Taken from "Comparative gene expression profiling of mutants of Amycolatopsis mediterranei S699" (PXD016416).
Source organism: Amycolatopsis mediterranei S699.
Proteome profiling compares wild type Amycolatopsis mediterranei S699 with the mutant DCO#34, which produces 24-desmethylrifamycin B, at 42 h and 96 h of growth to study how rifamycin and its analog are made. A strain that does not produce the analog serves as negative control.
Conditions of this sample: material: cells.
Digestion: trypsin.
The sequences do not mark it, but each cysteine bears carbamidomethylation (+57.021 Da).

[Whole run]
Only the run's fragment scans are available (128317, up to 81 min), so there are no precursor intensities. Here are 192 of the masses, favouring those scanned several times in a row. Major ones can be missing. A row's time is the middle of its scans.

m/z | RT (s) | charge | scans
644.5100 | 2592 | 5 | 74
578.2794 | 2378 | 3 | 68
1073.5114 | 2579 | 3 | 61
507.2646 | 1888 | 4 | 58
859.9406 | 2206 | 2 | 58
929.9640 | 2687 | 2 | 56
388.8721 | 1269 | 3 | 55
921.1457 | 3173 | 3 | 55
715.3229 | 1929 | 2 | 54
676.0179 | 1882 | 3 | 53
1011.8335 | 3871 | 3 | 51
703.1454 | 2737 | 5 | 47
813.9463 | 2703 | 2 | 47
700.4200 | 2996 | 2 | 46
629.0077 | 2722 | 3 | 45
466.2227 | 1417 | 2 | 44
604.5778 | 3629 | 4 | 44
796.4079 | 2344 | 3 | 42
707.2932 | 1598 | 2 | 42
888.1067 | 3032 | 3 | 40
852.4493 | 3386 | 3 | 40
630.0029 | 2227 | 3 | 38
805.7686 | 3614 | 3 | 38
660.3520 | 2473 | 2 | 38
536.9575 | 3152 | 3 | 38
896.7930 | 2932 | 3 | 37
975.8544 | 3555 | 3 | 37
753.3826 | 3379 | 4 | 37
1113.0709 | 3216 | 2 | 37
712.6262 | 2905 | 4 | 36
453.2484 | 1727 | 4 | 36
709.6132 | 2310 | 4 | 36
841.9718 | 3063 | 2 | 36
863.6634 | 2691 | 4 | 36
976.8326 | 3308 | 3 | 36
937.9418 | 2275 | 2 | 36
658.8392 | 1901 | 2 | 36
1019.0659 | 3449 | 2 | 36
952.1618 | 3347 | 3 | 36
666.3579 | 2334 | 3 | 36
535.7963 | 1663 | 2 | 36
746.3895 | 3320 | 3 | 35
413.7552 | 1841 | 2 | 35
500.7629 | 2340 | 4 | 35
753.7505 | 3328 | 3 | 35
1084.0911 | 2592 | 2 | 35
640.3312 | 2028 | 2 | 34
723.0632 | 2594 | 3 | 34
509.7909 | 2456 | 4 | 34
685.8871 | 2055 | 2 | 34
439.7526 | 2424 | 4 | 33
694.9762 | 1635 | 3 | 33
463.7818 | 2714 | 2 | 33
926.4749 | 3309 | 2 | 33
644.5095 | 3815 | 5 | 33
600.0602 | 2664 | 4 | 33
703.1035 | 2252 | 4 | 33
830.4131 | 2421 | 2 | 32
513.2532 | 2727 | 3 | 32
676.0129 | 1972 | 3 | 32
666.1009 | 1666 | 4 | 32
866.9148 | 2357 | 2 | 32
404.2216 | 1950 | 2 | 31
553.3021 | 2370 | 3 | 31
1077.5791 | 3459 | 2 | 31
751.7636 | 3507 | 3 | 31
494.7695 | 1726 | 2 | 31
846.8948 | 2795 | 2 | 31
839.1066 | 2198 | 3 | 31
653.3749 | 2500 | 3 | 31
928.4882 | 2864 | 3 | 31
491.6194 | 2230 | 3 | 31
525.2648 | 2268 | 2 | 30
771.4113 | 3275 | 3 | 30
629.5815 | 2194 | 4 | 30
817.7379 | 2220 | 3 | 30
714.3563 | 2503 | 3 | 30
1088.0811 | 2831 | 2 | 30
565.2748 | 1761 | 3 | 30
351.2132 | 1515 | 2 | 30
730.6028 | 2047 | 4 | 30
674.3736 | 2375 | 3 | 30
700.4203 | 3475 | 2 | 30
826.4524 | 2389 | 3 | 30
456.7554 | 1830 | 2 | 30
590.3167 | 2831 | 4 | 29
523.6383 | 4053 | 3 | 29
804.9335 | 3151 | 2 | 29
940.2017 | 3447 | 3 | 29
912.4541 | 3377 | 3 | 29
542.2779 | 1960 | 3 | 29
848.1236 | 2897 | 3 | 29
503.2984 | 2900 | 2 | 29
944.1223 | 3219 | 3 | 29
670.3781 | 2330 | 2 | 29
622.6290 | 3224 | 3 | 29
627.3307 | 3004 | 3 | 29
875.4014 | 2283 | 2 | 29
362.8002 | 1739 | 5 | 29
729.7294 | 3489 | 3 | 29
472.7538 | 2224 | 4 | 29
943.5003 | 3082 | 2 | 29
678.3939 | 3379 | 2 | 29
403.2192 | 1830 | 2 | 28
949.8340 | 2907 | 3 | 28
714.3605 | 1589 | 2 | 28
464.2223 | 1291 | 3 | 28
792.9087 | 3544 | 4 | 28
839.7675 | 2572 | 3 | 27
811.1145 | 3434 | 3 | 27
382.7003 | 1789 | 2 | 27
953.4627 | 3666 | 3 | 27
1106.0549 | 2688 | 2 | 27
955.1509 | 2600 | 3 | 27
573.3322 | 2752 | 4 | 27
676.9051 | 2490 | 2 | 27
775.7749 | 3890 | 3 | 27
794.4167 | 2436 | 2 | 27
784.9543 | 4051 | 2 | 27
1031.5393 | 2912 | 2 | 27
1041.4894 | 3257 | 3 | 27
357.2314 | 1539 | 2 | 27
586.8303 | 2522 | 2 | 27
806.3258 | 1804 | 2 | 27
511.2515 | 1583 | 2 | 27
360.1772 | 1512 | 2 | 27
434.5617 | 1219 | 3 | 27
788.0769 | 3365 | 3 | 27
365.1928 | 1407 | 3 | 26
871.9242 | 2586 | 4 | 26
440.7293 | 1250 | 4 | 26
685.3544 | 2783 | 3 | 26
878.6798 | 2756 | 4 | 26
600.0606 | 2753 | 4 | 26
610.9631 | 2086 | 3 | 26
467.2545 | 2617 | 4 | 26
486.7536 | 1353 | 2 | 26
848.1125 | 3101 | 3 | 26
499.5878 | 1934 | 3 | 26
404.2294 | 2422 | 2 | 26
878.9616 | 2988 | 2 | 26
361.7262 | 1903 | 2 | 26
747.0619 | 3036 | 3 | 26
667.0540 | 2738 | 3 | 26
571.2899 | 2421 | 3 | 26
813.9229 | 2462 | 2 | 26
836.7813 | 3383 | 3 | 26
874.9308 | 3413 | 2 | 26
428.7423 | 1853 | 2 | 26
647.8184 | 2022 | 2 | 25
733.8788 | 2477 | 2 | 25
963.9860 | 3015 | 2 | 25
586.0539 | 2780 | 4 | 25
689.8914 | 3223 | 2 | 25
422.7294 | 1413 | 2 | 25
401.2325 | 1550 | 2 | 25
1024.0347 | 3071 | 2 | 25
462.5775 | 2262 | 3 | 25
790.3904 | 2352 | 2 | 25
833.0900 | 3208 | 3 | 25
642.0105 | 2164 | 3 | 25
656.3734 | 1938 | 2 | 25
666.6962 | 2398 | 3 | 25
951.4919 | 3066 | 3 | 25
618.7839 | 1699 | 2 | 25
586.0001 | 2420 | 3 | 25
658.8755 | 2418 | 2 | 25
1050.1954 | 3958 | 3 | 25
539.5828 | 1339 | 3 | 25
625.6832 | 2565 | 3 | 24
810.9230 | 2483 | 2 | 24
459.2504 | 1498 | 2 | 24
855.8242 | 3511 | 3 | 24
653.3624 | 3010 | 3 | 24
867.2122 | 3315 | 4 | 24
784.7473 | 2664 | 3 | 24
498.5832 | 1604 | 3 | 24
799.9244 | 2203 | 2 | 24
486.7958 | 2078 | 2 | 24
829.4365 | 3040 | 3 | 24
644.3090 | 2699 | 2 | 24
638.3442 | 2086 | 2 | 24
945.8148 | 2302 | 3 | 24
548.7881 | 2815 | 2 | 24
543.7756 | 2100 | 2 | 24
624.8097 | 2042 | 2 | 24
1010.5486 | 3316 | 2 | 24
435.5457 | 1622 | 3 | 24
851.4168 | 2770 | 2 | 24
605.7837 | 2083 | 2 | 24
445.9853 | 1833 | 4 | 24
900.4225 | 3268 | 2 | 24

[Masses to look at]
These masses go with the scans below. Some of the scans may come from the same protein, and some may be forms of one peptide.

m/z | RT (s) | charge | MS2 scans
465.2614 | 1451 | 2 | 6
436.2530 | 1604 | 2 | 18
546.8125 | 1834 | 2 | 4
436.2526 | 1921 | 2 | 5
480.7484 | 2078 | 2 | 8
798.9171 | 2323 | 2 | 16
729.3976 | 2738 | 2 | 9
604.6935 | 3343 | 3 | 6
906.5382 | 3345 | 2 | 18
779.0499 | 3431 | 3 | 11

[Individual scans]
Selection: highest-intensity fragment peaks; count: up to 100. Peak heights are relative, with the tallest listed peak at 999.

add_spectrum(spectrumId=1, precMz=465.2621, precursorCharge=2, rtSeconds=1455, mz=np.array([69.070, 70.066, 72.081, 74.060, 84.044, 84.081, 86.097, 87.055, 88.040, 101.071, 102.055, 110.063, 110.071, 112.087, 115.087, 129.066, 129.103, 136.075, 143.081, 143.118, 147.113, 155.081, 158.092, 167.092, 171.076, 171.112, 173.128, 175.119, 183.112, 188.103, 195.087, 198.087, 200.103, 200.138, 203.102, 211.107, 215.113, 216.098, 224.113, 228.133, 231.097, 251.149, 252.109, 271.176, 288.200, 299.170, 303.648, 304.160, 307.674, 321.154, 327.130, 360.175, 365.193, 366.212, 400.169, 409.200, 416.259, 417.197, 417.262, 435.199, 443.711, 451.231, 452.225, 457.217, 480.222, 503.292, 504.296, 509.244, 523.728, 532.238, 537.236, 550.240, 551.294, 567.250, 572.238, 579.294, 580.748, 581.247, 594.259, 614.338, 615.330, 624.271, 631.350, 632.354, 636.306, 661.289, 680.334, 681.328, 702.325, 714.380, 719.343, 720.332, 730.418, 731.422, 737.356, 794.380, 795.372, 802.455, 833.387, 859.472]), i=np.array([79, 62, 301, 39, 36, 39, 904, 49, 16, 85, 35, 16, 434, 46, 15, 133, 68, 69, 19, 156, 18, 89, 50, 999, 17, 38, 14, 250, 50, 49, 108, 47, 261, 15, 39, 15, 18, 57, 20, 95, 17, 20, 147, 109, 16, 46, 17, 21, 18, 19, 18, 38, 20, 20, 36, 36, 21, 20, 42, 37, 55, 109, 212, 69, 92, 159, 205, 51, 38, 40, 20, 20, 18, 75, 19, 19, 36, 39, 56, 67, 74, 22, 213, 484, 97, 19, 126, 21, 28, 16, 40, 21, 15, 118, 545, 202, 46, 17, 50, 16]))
Proposed peptides:
1. AGAVQSQIR - 0.99
From: Peptidase M16 (RAM_05845, A0A9R0NSA7)
Assigned peaks: {"86.097": "imm. L/I", "72.081": "imm. V", "200.103": "b3", "175.119": "y1", "631.350": "y5", "503.292": "y4", "129.066": "b2", "271.176": "y2-NH3", "228.133": "int. GAV", "101.071": "a2", "158.092": "y1-NH3", "112.087": "imm. R-NH3", "299.170": "b4", "84.044": "imm. Q-NH3", "416.259": "y3", "288.200": "y2", "730.418": "y6"}

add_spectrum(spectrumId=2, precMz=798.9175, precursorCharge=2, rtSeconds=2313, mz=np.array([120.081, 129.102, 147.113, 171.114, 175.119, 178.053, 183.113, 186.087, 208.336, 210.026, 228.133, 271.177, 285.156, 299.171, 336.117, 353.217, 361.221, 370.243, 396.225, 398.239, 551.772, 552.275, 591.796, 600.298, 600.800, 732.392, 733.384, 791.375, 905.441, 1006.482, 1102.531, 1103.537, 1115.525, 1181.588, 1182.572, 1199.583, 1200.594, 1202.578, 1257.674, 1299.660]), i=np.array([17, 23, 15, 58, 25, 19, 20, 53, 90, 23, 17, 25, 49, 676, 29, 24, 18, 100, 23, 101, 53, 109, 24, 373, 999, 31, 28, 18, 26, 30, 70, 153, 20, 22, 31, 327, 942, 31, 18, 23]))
Proposed peptides:
1. LGQVPPTGDELESVR - 0.99
From: Peptidase M16 (RAM_05845, A0A9R0NSA7)
Assigned peaks: {"299.171": "b3", "600.298": "y11(2+)", "1199.583": "y11", "398.239": "b4", "370.243": "a4", "1102.531": "y10", "171.114": "b2", "551.772": "y10(2+)", "285.156": "int. GQV", "732.392": "y6", "1182.572": "y11-NH3", "733.384": "b8-NH3", "175.119": "y1", "271.177": "a3", "591.796": "y11-NH3(2+)", "1181.588": "y11-H2O", "361.221": "y3"}

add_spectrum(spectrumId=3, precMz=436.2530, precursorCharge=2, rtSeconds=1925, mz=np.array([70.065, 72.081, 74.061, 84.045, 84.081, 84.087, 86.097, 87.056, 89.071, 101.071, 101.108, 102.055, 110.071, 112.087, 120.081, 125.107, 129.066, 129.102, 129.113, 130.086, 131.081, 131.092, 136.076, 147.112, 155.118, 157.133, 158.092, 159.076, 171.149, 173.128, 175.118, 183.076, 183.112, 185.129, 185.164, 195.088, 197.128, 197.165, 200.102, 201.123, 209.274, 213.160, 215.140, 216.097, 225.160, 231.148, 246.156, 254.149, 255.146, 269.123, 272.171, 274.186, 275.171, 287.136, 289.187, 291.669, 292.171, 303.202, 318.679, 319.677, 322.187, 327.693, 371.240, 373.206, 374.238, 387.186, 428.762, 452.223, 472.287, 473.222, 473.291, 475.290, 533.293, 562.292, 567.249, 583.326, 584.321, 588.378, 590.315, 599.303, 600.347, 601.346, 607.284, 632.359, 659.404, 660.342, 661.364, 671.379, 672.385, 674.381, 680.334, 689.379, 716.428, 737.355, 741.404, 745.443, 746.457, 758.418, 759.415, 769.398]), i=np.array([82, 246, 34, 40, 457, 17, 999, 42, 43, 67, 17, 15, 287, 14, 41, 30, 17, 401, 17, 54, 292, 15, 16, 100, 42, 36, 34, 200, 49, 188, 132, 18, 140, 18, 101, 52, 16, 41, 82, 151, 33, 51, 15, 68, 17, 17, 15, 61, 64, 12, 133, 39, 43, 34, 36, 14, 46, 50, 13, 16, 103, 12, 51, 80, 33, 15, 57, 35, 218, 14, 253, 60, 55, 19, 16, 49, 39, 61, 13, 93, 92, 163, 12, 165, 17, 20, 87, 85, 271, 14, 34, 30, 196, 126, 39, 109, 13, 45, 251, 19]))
Proposed peptides:
1. LSAQTVPR - 0.99
From: Peptidase M16 (RAM_05845, A0A9R0NSA7)
Assigned peaks: {"86.097": "imm. L/I", "72.081": "imm. V", "472.287": "y4", "173.128": "a2", "201.123": "b2", "183.112": "b2-H2O", "272.171": "y2", "175.118": "y1", "671.379": "y6", "70.065": "imm. P", "101.071": "imm. Q", "255.146": "y2-NH3", "254.149": "b3-H2O", "371.240": "y3", "758.418": "y7", "84.045": "imm. Q-NH3", "287.136": "int. SAQ", "74.061": "imm. T", "158.092": "y1-NH3", "129.113": "imm. R", "291.669": "y5-H2O(2+)", "112.087": "imm. R-NH3", "269.123": "int. SAQ-H2O"}

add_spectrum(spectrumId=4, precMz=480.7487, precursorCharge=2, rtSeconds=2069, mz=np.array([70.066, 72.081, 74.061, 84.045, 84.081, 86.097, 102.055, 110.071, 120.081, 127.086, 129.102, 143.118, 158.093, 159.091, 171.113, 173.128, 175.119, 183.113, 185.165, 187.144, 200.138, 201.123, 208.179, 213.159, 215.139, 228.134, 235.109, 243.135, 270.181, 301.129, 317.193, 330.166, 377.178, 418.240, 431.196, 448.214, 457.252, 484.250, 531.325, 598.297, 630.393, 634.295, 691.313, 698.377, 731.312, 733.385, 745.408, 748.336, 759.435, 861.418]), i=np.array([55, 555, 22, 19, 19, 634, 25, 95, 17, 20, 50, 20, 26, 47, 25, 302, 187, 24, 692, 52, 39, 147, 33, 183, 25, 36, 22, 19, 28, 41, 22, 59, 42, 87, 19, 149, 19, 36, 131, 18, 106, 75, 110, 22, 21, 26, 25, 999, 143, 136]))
Proposed peptides:
1. VLGGWASDR - 0.99
From: Peptidase M16 (RAM_05845, A0A9R0NSA7)
Assigned peaks: {"748.336": "y7", "185.165": "a2", "86.097": "imm. L/I", "72.081": "imm. V", "175.119": "y1", "213.159": "b2", "448.214": "y4", "861.418": "y8", "691.313": "y6", "634.295": "y5", "159.091": "imm. W", "377.178": "y3", "301.129": "int. GGW", "228.134": "int. LGG", "270.181": "b3", "158.093": "y1-NH3", "171.113": "int. LG", "731.312": "y7-NH3", "143.118": "int. LG-CO"}
Looks chimeric with: SLEVITAAR, 2+, precursor 480.28. Ions: b2 201.123, y3 317.193, b3 330.166, y4 418.240, y5 531.325, y6 630.393, y7 759.435

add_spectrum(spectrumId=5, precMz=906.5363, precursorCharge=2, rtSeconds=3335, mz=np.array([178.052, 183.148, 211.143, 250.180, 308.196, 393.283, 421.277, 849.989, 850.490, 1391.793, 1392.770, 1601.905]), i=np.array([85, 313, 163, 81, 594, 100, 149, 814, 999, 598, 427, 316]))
Proposed peptides:
1. LPPLPDLTGPDVLLVPR - 0.90
From: Peptidase M16 (RAM_05845, A0A9R0NSA7)
Assigned peaks: {"850.490": "y16(2+) isotope", "849.989": "y16(2+)", "1391.793": "y13", "308.196": "b3", "1601.905": "y15", "183.148": "a2", "211.143": "b2", "421.277": "b4", "393.283": "a4"}

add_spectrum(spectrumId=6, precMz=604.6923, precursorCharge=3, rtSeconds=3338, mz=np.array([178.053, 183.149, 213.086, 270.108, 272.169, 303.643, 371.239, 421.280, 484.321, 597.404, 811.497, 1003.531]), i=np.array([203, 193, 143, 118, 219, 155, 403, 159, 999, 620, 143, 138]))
Proposed peptides:
1. LPPLPDLTGPDVLLVPR - 0.90
From: Peptidase M16 (RAM_05845, A0A9R0NSA7)
Assigned peaks: {"484.321": "y4", "597.404": "y5", "371.239": "y3", "272.169": "y2", "183.149": "a2", "421.280": "b4", "213.086": "int. PD", "811.497": "y7", "270.108": "int. GPD"}

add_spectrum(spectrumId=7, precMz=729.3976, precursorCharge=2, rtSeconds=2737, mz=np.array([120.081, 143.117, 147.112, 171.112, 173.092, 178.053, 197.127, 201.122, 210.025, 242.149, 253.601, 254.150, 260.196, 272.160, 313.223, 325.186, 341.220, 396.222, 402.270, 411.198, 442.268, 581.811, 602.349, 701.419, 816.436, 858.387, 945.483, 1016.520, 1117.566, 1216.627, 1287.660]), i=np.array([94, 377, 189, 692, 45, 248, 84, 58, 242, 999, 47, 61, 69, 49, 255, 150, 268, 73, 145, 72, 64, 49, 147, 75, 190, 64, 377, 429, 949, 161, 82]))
Proposed peptides:
1. VAAVTAEDVAEAALK - 0.99
From: Peptidase M16 (RAM_05845, A0A9R0NSA7)
Assigned peaks: {"242.149": "b3", "1117.566": "y11", "171.112": "b2", "1016.520": "y10", "945.483": "y9", "143.117": "a2", "341.220": "b4", "313.223": "y3-H2O", "816.436": "y8", "147.112": "y1", "1216.627": "y12", "602.349": "y6", "402.270": "y4", "1287.660": "y13", "701.419": "y7", "260.196": "y2", "442.268": "b5", "254.150": "int. AVT-H2O", "201.122": "int. VT", "272.160": "int. AVT", "173.092": "int. TA"}

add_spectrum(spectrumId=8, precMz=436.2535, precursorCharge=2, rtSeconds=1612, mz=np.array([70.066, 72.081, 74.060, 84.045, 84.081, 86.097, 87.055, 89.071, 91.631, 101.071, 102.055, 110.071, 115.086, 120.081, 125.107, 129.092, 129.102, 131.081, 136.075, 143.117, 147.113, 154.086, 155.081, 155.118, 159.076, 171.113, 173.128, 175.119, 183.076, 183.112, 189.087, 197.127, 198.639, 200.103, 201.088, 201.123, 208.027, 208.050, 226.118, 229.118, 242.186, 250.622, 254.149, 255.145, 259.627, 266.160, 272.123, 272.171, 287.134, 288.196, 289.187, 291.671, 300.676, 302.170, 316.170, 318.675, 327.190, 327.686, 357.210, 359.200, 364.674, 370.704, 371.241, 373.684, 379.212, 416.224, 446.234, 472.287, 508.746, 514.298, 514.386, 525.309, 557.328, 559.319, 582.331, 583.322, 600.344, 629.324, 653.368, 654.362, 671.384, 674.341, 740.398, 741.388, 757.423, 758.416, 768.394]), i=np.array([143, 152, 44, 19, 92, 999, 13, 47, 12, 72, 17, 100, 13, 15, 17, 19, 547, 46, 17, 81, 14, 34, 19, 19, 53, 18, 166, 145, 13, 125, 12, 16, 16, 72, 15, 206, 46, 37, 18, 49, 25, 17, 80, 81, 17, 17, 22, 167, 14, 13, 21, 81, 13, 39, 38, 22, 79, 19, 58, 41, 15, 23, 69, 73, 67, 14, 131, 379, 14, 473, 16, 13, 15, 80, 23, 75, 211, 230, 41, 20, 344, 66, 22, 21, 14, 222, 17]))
The same precursor as scan 3, but 5 min earlier. Recurring here: scan 3's b2, y1, y2, y3, y4, y6 and y7.
Proposed peptides:
1. LSAQTVPR - 0.99
From: Peptidase M16 (RAM_05845, A0A9R0NSA7)
Assigned peaks: {"86.097": "imm. L/I", "472.287": "y4", "671.384": "y6", "758.416": "y7", "201.123": "b2", "272.171": "y2", "173.128": "a2", "72.081": "imm. V", "175.119": "y1", "70.066": "imm. P", "183.112": "b2-H2O", "291.671": "y5-H2O(2+)", "255.145": "y2-NH3", "254.149": "b3-H2O", "327.190": "y6-H2O(2+)", "583.322": "y5-NH3", "200.103": "int. AQ", "101.071": "imm. Q", "371.241": "y3", "159.076": "int. SA", "131.081": "int. SA-CO", "74.060": "imm. T", "653.368": "y6-H2O", "370.704": "y7-H2O(2+)", "582.331": "b6-H2O", "740.398": "y7-H2O", "741.388": "y7-NH3", "654.362": "y6-NH3", "84.045": "imm. Q-NH3", "327.686": "y6-NH3(2+)", "197.127": "int. VP", "287.134": "int. SAQ", "300.676": "y5(2+)"}

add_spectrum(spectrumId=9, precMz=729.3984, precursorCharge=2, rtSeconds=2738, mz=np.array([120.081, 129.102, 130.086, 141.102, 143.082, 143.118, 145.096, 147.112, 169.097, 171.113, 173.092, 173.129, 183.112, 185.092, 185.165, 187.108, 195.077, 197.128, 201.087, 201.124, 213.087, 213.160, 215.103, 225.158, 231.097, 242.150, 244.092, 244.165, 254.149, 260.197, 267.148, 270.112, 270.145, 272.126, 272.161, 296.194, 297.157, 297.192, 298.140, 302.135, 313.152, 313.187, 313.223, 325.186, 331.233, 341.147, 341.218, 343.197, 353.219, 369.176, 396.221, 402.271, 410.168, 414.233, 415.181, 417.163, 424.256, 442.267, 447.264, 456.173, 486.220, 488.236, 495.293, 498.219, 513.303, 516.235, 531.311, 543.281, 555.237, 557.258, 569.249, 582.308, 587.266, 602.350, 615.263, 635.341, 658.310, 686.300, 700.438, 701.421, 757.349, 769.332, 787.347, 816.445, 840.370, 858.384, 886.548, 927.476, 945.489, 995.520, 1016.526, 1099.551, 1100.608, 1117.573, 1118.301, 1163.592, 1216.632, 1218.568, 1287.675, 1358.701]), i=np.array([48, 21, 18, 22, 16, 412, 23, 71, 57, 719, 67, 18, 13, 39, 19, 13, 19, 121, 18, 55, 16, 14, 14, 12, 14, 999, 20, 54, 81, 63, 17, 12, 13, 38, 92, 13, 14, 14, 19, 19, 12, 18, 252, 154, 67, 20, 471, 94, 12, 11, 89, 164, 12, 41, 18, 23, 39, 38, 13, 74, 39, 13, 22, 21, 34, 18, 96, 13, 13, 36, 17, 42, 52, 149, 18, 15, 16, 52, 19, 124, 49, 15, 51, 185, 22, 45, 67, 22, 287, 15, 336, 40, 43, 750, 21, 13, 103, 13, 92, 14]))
Same precursor as scan 7 and at about the same time. The peaks in common include that scan's y6, y7, y8, y9, y10, y11, y12 and y13.
Proposed peptides:
1. VAAVTAEDVAEAALK - 0.99
From: Peptidase M16 (RAM_05845, A0A9R0NSA7)
Assigned peaks: {"242.150": "b3", "1117.573": "y11", "171.113": "b2", "341.218": "b4", "143.118": "a2", "1016.526": "y10", "945.489": "y9", "313.223": "y3-H2O", "816.445": "y8", "402.271": "y4", "602.350": "y6", "701.421": "y7", "1216.632": "y12", "531.311": "y5", "343.197": "int. AAVT", "272.161": "int. AVT", "1287.675": "y13", "254.149": "int. AVT-H2O", "147.112": "y1", "173.092": "int. TA", "331.233": "y3", "260.197": "y2", "201.124": "int. VT", "424.256": "b5-H2O", "442.267": "b5", "272.126": "int. AEA", "513.303": "b6", "417.163": "int. TAED", "145.096": "int. TA-CO", "495.293": "b6-H2O", "927.476": "b10", "129.102": "y1-H2O", "302.135": "int. TAE", "173.129": "int. VT-CO", "415.181": "int. AEDV", "130.086": "y1-NH3", "201.087": "int. AE", "143.082": "int. AA", "635.341": "y13-H2O(2+)", "215.103": "int. DV", "187.108": "int. DV-CO", "183.112": "int. VT-H2O"}

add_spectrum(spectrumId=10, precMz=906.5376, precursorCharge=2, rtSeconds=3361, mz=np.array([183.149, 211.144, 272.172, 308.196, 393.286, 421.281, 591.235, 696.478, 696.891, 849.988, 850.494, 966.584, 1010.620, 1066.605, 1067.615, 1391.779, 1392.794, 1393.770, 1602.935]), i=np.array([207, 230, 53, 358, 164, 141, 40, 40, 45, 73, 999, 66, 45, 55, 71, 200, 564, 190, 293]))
Same precursor as scan 5 and at about the same time. Shared peaks include scan 5's b2, b3, b4, y13 and y16(2+).
Proposed peptides:
1. LPPLPDLTGPDVLLVPR - 0.90
From: Peptidase M16 (RAM_05845, A0A9R0NSA7)
Assigned peaks: {"308.196": "b3", "211.144": "b2", "183.149": "a2", "1391.779": "y13", "393.286": "a4", "421.281": "b4", "849.988": "y16(2+)", "1067.615": "y10 isotope", "1066.605": "y10", "272.172": "y2", "696.478": "y6"}

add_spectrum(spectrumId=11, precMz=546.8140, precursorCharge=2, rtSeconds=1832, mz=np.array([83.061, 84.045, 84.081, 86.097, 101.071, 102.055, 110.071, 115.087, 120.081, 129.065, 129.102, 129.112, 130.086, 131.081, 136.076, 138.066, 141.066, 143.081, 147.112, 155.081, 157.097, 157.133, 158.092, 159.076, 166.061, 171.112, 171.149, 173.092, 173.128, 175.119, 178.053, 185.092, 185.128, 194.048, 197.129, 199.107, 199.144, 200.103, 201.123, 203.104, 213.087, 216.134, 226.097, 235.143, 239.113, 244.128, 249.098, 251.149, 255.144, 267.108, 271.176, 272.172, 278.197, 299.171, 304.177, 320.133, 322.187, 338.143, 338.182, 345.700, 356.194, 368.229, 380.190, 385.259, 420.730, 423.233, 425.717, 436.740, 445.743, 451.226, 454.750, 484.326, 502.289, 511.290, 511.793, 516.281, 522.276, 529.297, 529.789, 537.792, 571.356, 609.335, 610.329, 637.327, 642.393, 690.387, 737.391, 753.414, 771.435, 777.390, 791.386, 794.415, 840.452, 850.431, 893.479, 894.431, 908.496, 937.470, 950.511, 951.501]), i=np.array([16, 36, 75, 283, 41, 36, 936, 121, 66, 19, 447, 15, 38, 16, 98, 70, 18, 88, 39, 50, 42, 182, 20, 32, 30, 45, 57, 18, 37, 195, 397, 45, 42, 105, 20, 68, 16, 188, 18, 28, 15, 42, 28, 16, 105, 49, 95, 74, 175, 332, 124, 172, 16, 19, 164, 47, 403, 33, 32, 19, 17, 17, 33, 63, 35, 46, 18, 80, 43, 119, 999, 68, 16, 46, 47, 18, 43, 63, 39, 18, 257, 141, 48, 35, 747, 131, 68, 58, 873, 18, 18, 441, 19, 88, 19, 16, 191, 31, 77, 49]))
Proposed peptides:
1. ALHEASVLPR - 0.99
From: Peptidase M16 (RAM_05845, A0A9R0NSA7)
Assigned peaks: {"454.750": "y8(2+)", "110.071": "imm. H", "771.435": "y7", "642.393": "y6", "322.187": "b3", "267.108": "int. HE", "86.097": "imm. L/I", "571.356": "y5", "175.119": "y1", "908.496": "y8", "157.133": "a2", "255.144": "y2-NH3", "272.172": "y2", "304.177": "b3-H2O", "451.226": "b4", "239.113": "int. HE-CO", "249.098": "int. HE-H2O", "251.149": "int. LH", "484.326": "y4", "385.259": "y3", "511.793": "y9(2+) isotope", "511.290": "y9(2+)", "423.233": "a4", "445.743": "y8-H2O(2+)", "185.128": "b2", "102.055": "imm. E", "84.045": "imm. E-H2O", "380.190": "int. LHE", "159.076": "int. AS", "158.092": "y1-NH3", "141.066": "int. AS-H2O", "368.229": "y3-NH3", "131.081": "int. AS-CO", "502.289": "y9-H2O(2+)", "129.112": "imm. R"}

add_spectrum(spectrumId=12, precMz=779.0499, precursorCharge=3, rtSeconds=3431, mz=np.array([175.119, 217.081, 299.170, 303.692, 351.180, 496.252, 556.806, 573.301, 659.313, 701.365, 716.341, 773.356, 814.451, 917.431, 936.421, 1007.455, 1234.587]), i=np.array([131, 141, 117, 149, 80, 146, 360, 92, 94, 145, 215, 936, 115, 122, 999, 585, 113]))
Proposed peptides:
1. TDPGYAALQLANLAYGGYFSSR - 0.90
From: Peptidase M16 (RAM_05845, A0A9R0NSA7)
Assigned peaks: {"936.421": "y8", "773.356": "y7", "1007.455": "y9", "716.341": "y6", "496.252": "y4", "217.081": "b2", "175.119": "y1", "917.431": "b9", "299.170": "int. LAN", "1234.587": "y11", "659.313": "y5", "573.301": "int. PGYAAL"}

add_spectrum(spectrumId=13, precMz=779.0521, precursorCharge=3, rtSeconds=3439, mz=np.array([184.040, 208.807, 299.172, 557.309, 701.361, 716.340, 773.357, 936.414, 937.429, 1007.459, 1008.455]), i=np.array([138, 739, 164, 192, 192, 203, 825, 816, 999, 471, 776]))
The same precursor as scan 12 and at about the same time. The peaks in common include scan 12's y6, y7, y8 and y9.
Proposed peptides:
1. TDPGYAALQLANLAYGGYFSSR - 0.60
From: Peptidase M16 (RAM_05845, A0A9R0NSA7), if the peptide is right
Assigned peaks: {"773.357": "y7", "936.414": "y8", "1007.459": "y9", "716.340": "y6", "299.172": "int. LAN"}

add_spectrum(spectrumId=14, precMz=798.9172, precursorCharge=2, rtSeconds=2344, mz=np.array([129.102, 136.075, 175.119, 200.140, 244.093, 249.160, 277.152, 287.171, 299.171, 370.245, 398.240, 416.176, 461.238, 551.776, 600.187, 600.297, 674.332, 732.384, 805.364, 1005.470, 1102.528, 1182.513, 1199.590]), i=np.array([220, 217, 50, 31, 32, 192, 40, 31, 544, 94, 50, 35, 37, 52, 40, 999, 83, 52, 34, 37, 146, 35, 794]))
Same precursor as scan 2. Shared peaks include that scan's b3, b4, y1, y6, y10, y10(2+), y11 and y11(2+).
Proposed peptides:
1. LGQVPPTGDELESVR - 0.90
From: Peptidase M16 (RAM_05845, A0A9R0NSA7)
Assigned peaks: {"600.297": "y11(2+)", "1199.590": "y11", "299.171": "b3", "1102.528": "y10", "370.245": "a4", "551.776": "y10(2+)", "732.384": "y6", "398.240": "b4", "175.119": "y1"}

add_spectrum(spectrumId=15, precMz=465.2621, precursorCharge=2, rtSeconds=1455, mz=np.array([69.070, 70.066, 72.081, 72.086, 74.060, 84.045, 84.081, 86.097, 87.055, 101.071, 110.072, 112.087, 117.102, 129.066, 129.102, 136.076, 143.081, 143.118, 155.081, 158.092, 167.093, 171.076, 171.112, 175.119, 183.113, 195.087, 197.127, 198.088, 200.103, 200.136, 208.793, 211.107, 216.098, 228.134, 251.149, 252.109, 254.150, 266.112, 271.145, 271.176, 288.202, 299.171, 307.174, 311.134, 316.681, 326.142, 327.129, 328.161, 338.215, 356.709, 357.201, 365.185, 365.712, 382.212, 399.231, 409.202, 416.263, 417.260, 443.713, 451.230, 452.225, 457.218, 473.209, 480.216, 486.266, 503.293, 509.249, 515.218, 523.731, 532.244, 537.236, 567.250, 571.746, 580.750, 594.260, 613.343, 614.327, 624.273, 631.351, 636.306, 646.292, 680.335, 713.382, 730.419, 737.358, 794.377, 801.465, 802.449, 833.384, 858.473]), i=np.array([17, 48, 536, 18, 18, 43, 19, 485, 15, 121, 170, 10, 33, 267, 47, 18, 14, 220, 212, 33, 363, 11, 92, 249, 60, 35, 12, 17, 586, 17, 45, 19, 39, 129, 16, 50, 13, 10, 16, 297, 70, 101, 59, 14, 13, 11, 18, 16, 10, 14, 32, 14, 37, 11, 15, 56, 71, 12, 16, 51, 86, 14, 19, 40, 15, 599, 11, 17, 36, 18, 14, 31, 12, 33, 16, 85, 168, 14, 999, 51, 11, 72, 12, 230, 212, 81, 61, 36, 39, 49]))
Same precursor as scan 1 and at about the same time. The peaks in common include that scan's b3, b4, y1, y2, y3, y4, y5 and y6.
Proposed peptides:
1. AGAVQSQIR - 0.99
From: Peptidase M16 (RAM_05845, A0A9R0NSA7)
Assigned peaks: {"631.351": "y5", "503.293": "y4", "200.103": "b3", "72.081": "imm. V", "86.097": "imm. L/I", "271.176": "y2-NH3", "129.066": "b2", "175.119": "y1", "730.419": "y6", "143.118": "int. AV-CO", "614.327": "y5-NH3", "228.134": "int. VQ", "101.071": "a2", "299.171": "b4", "171.112": "int. AV", "613.343": "y5-H2O", "416.263": "y3", "288.202": "y2", "307.174": "y5-H2O(2+)", "858.473": "y8", "84.045": "imm. Q-NH3", "216.098": "int. QS", "365.712": "y6(2+)", "158.092": "y1-NH3", "357.201": "y6-NH3(2+)", "198.088": "int. QS-H2O", "486.266": "y4-NH3", "399.231": "y3-NH3", "356.709": "y6-H2O(2+)", "112.087": "imm. R-NH3"}

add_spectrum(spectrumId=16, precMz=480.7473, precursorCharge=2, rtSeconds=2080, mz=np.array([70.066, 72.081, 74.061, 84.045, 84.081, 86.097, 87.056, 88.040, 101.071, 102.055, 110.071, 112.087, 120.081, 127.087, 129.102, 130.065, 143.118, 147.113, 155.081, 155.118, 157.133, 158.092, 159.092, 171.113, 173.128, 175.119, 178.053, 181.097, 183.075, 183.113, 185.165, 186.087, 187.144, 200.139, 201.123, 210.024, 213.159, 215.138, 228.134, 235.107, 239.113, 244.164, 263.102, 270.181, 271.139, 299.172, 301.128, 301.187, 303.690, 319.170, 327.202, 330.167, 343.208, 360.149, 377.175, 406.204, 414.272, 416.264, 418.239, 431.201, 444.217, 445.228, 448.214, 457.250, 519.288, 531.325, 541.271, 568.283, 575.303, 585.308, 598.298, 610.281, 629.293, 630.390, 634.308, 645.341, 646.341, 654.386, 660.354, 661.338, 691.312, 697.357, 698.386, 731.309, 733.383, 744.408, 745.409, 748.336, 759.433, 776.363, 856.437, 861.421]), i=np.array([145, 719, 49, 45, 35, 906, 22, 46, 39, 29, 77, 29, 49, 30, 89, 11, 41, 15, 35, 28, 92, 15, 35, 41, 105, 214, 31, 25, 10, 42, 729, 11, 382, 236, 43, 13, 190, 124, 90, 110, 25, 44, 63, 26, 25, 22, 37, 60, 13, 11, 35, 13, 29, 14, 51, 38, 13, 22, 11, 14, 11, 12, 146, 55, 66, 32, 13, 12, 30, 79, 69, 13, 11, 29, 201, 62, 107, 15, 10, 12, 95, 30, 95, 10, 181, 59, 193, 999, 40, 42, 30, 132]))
Same precursor as scan 4 and at about the same time. Recurring here: scan 4's b2, b3, y1, y3, y4, y6, y7 and y8.
Proposed peptides:
1. VLGGWASDR - 0.99
From: Peptidase M16 (RAM_05845, A0A9R0NSA7)
Assigned peaks: {"748.336": "y7", "86.097": "imm. L/I", "185.165": "a2", "72.081": "imm. V", "175.119": "y1", "213.159": "b2", "448.214": "y4", "861.421": "y8", "691.312": "y6", "228.134": "int. LGG", "377.175": "y3", "88.040": "imm. D", "143.118": "int. LG-CO", "171.113": "int. LG", "301.128": "int. GGW", "159.092": "imm. W", "327.202": "b4", "112.087": "imm. R-NH3", "270.181": "b3", "158.092": "y1-NH3", "360.149": "y3-NH3", "731.309": "y7-NH3"}
Looks chimeric with: SLEVITAAR, 2+, precursor 480.28. Ions: b2 201.123, b3 330.167, y4 418.239, y5 531.325, y6 630.390, y7 759.433

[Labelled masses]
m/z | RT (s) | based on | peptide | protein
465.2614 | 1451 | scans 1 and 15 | AGAVQSQIR | Peptidase M16 (A0A9R0NSA7)
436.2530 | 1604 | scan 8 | LSAQTVPR | Peptidase M16 (A0A9R0NSA7)
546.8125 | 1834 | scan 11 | ALHEASVLPR | Peptidase M16 (A0A9R0NSA7)
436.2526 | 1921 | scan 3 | LSAQTVPR | Peptidase M16 (A0A9R0NSA7)
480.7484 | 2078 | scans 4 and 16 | VLGGWASDR | Peptidase M16 (A0A9R0NSA7)
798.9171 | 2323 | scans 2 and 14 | LGQVPPTGDELESVR | Peptidase M16 (A0A9R0NSA7)
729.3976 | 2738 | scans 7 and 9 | VAAVTAEDVAEAALK | Peptidase M16 (A0A9R0NSA7)
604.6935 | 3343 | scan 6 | LPPLPDLTGPDVLLVPR | Peptidase M16 (A0A9R0NSA7)
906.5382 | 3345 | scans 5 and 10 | LPPLPDLTGPDVLLVPR | Peptidase M16 (A0A9R0NSA7)
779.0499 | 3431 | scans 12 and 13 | TDPGYAALQLANLAYGGYFSSR | Peptidase M16 (A0A9R0NSA7)

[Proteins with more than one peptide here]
- Scans 1, 2, 3, 4, 5, 6, 7, 8, 9, 10, 11, 12, 14, 15 and 16: 8 peptides of Peptidase M16 (RAM_05845, A0A9R0NSA7). These scans cover residues 204-213, 235-243, 248-303, 356-370 and 411-425 of its 459 residues. Scan 13 may belong here too.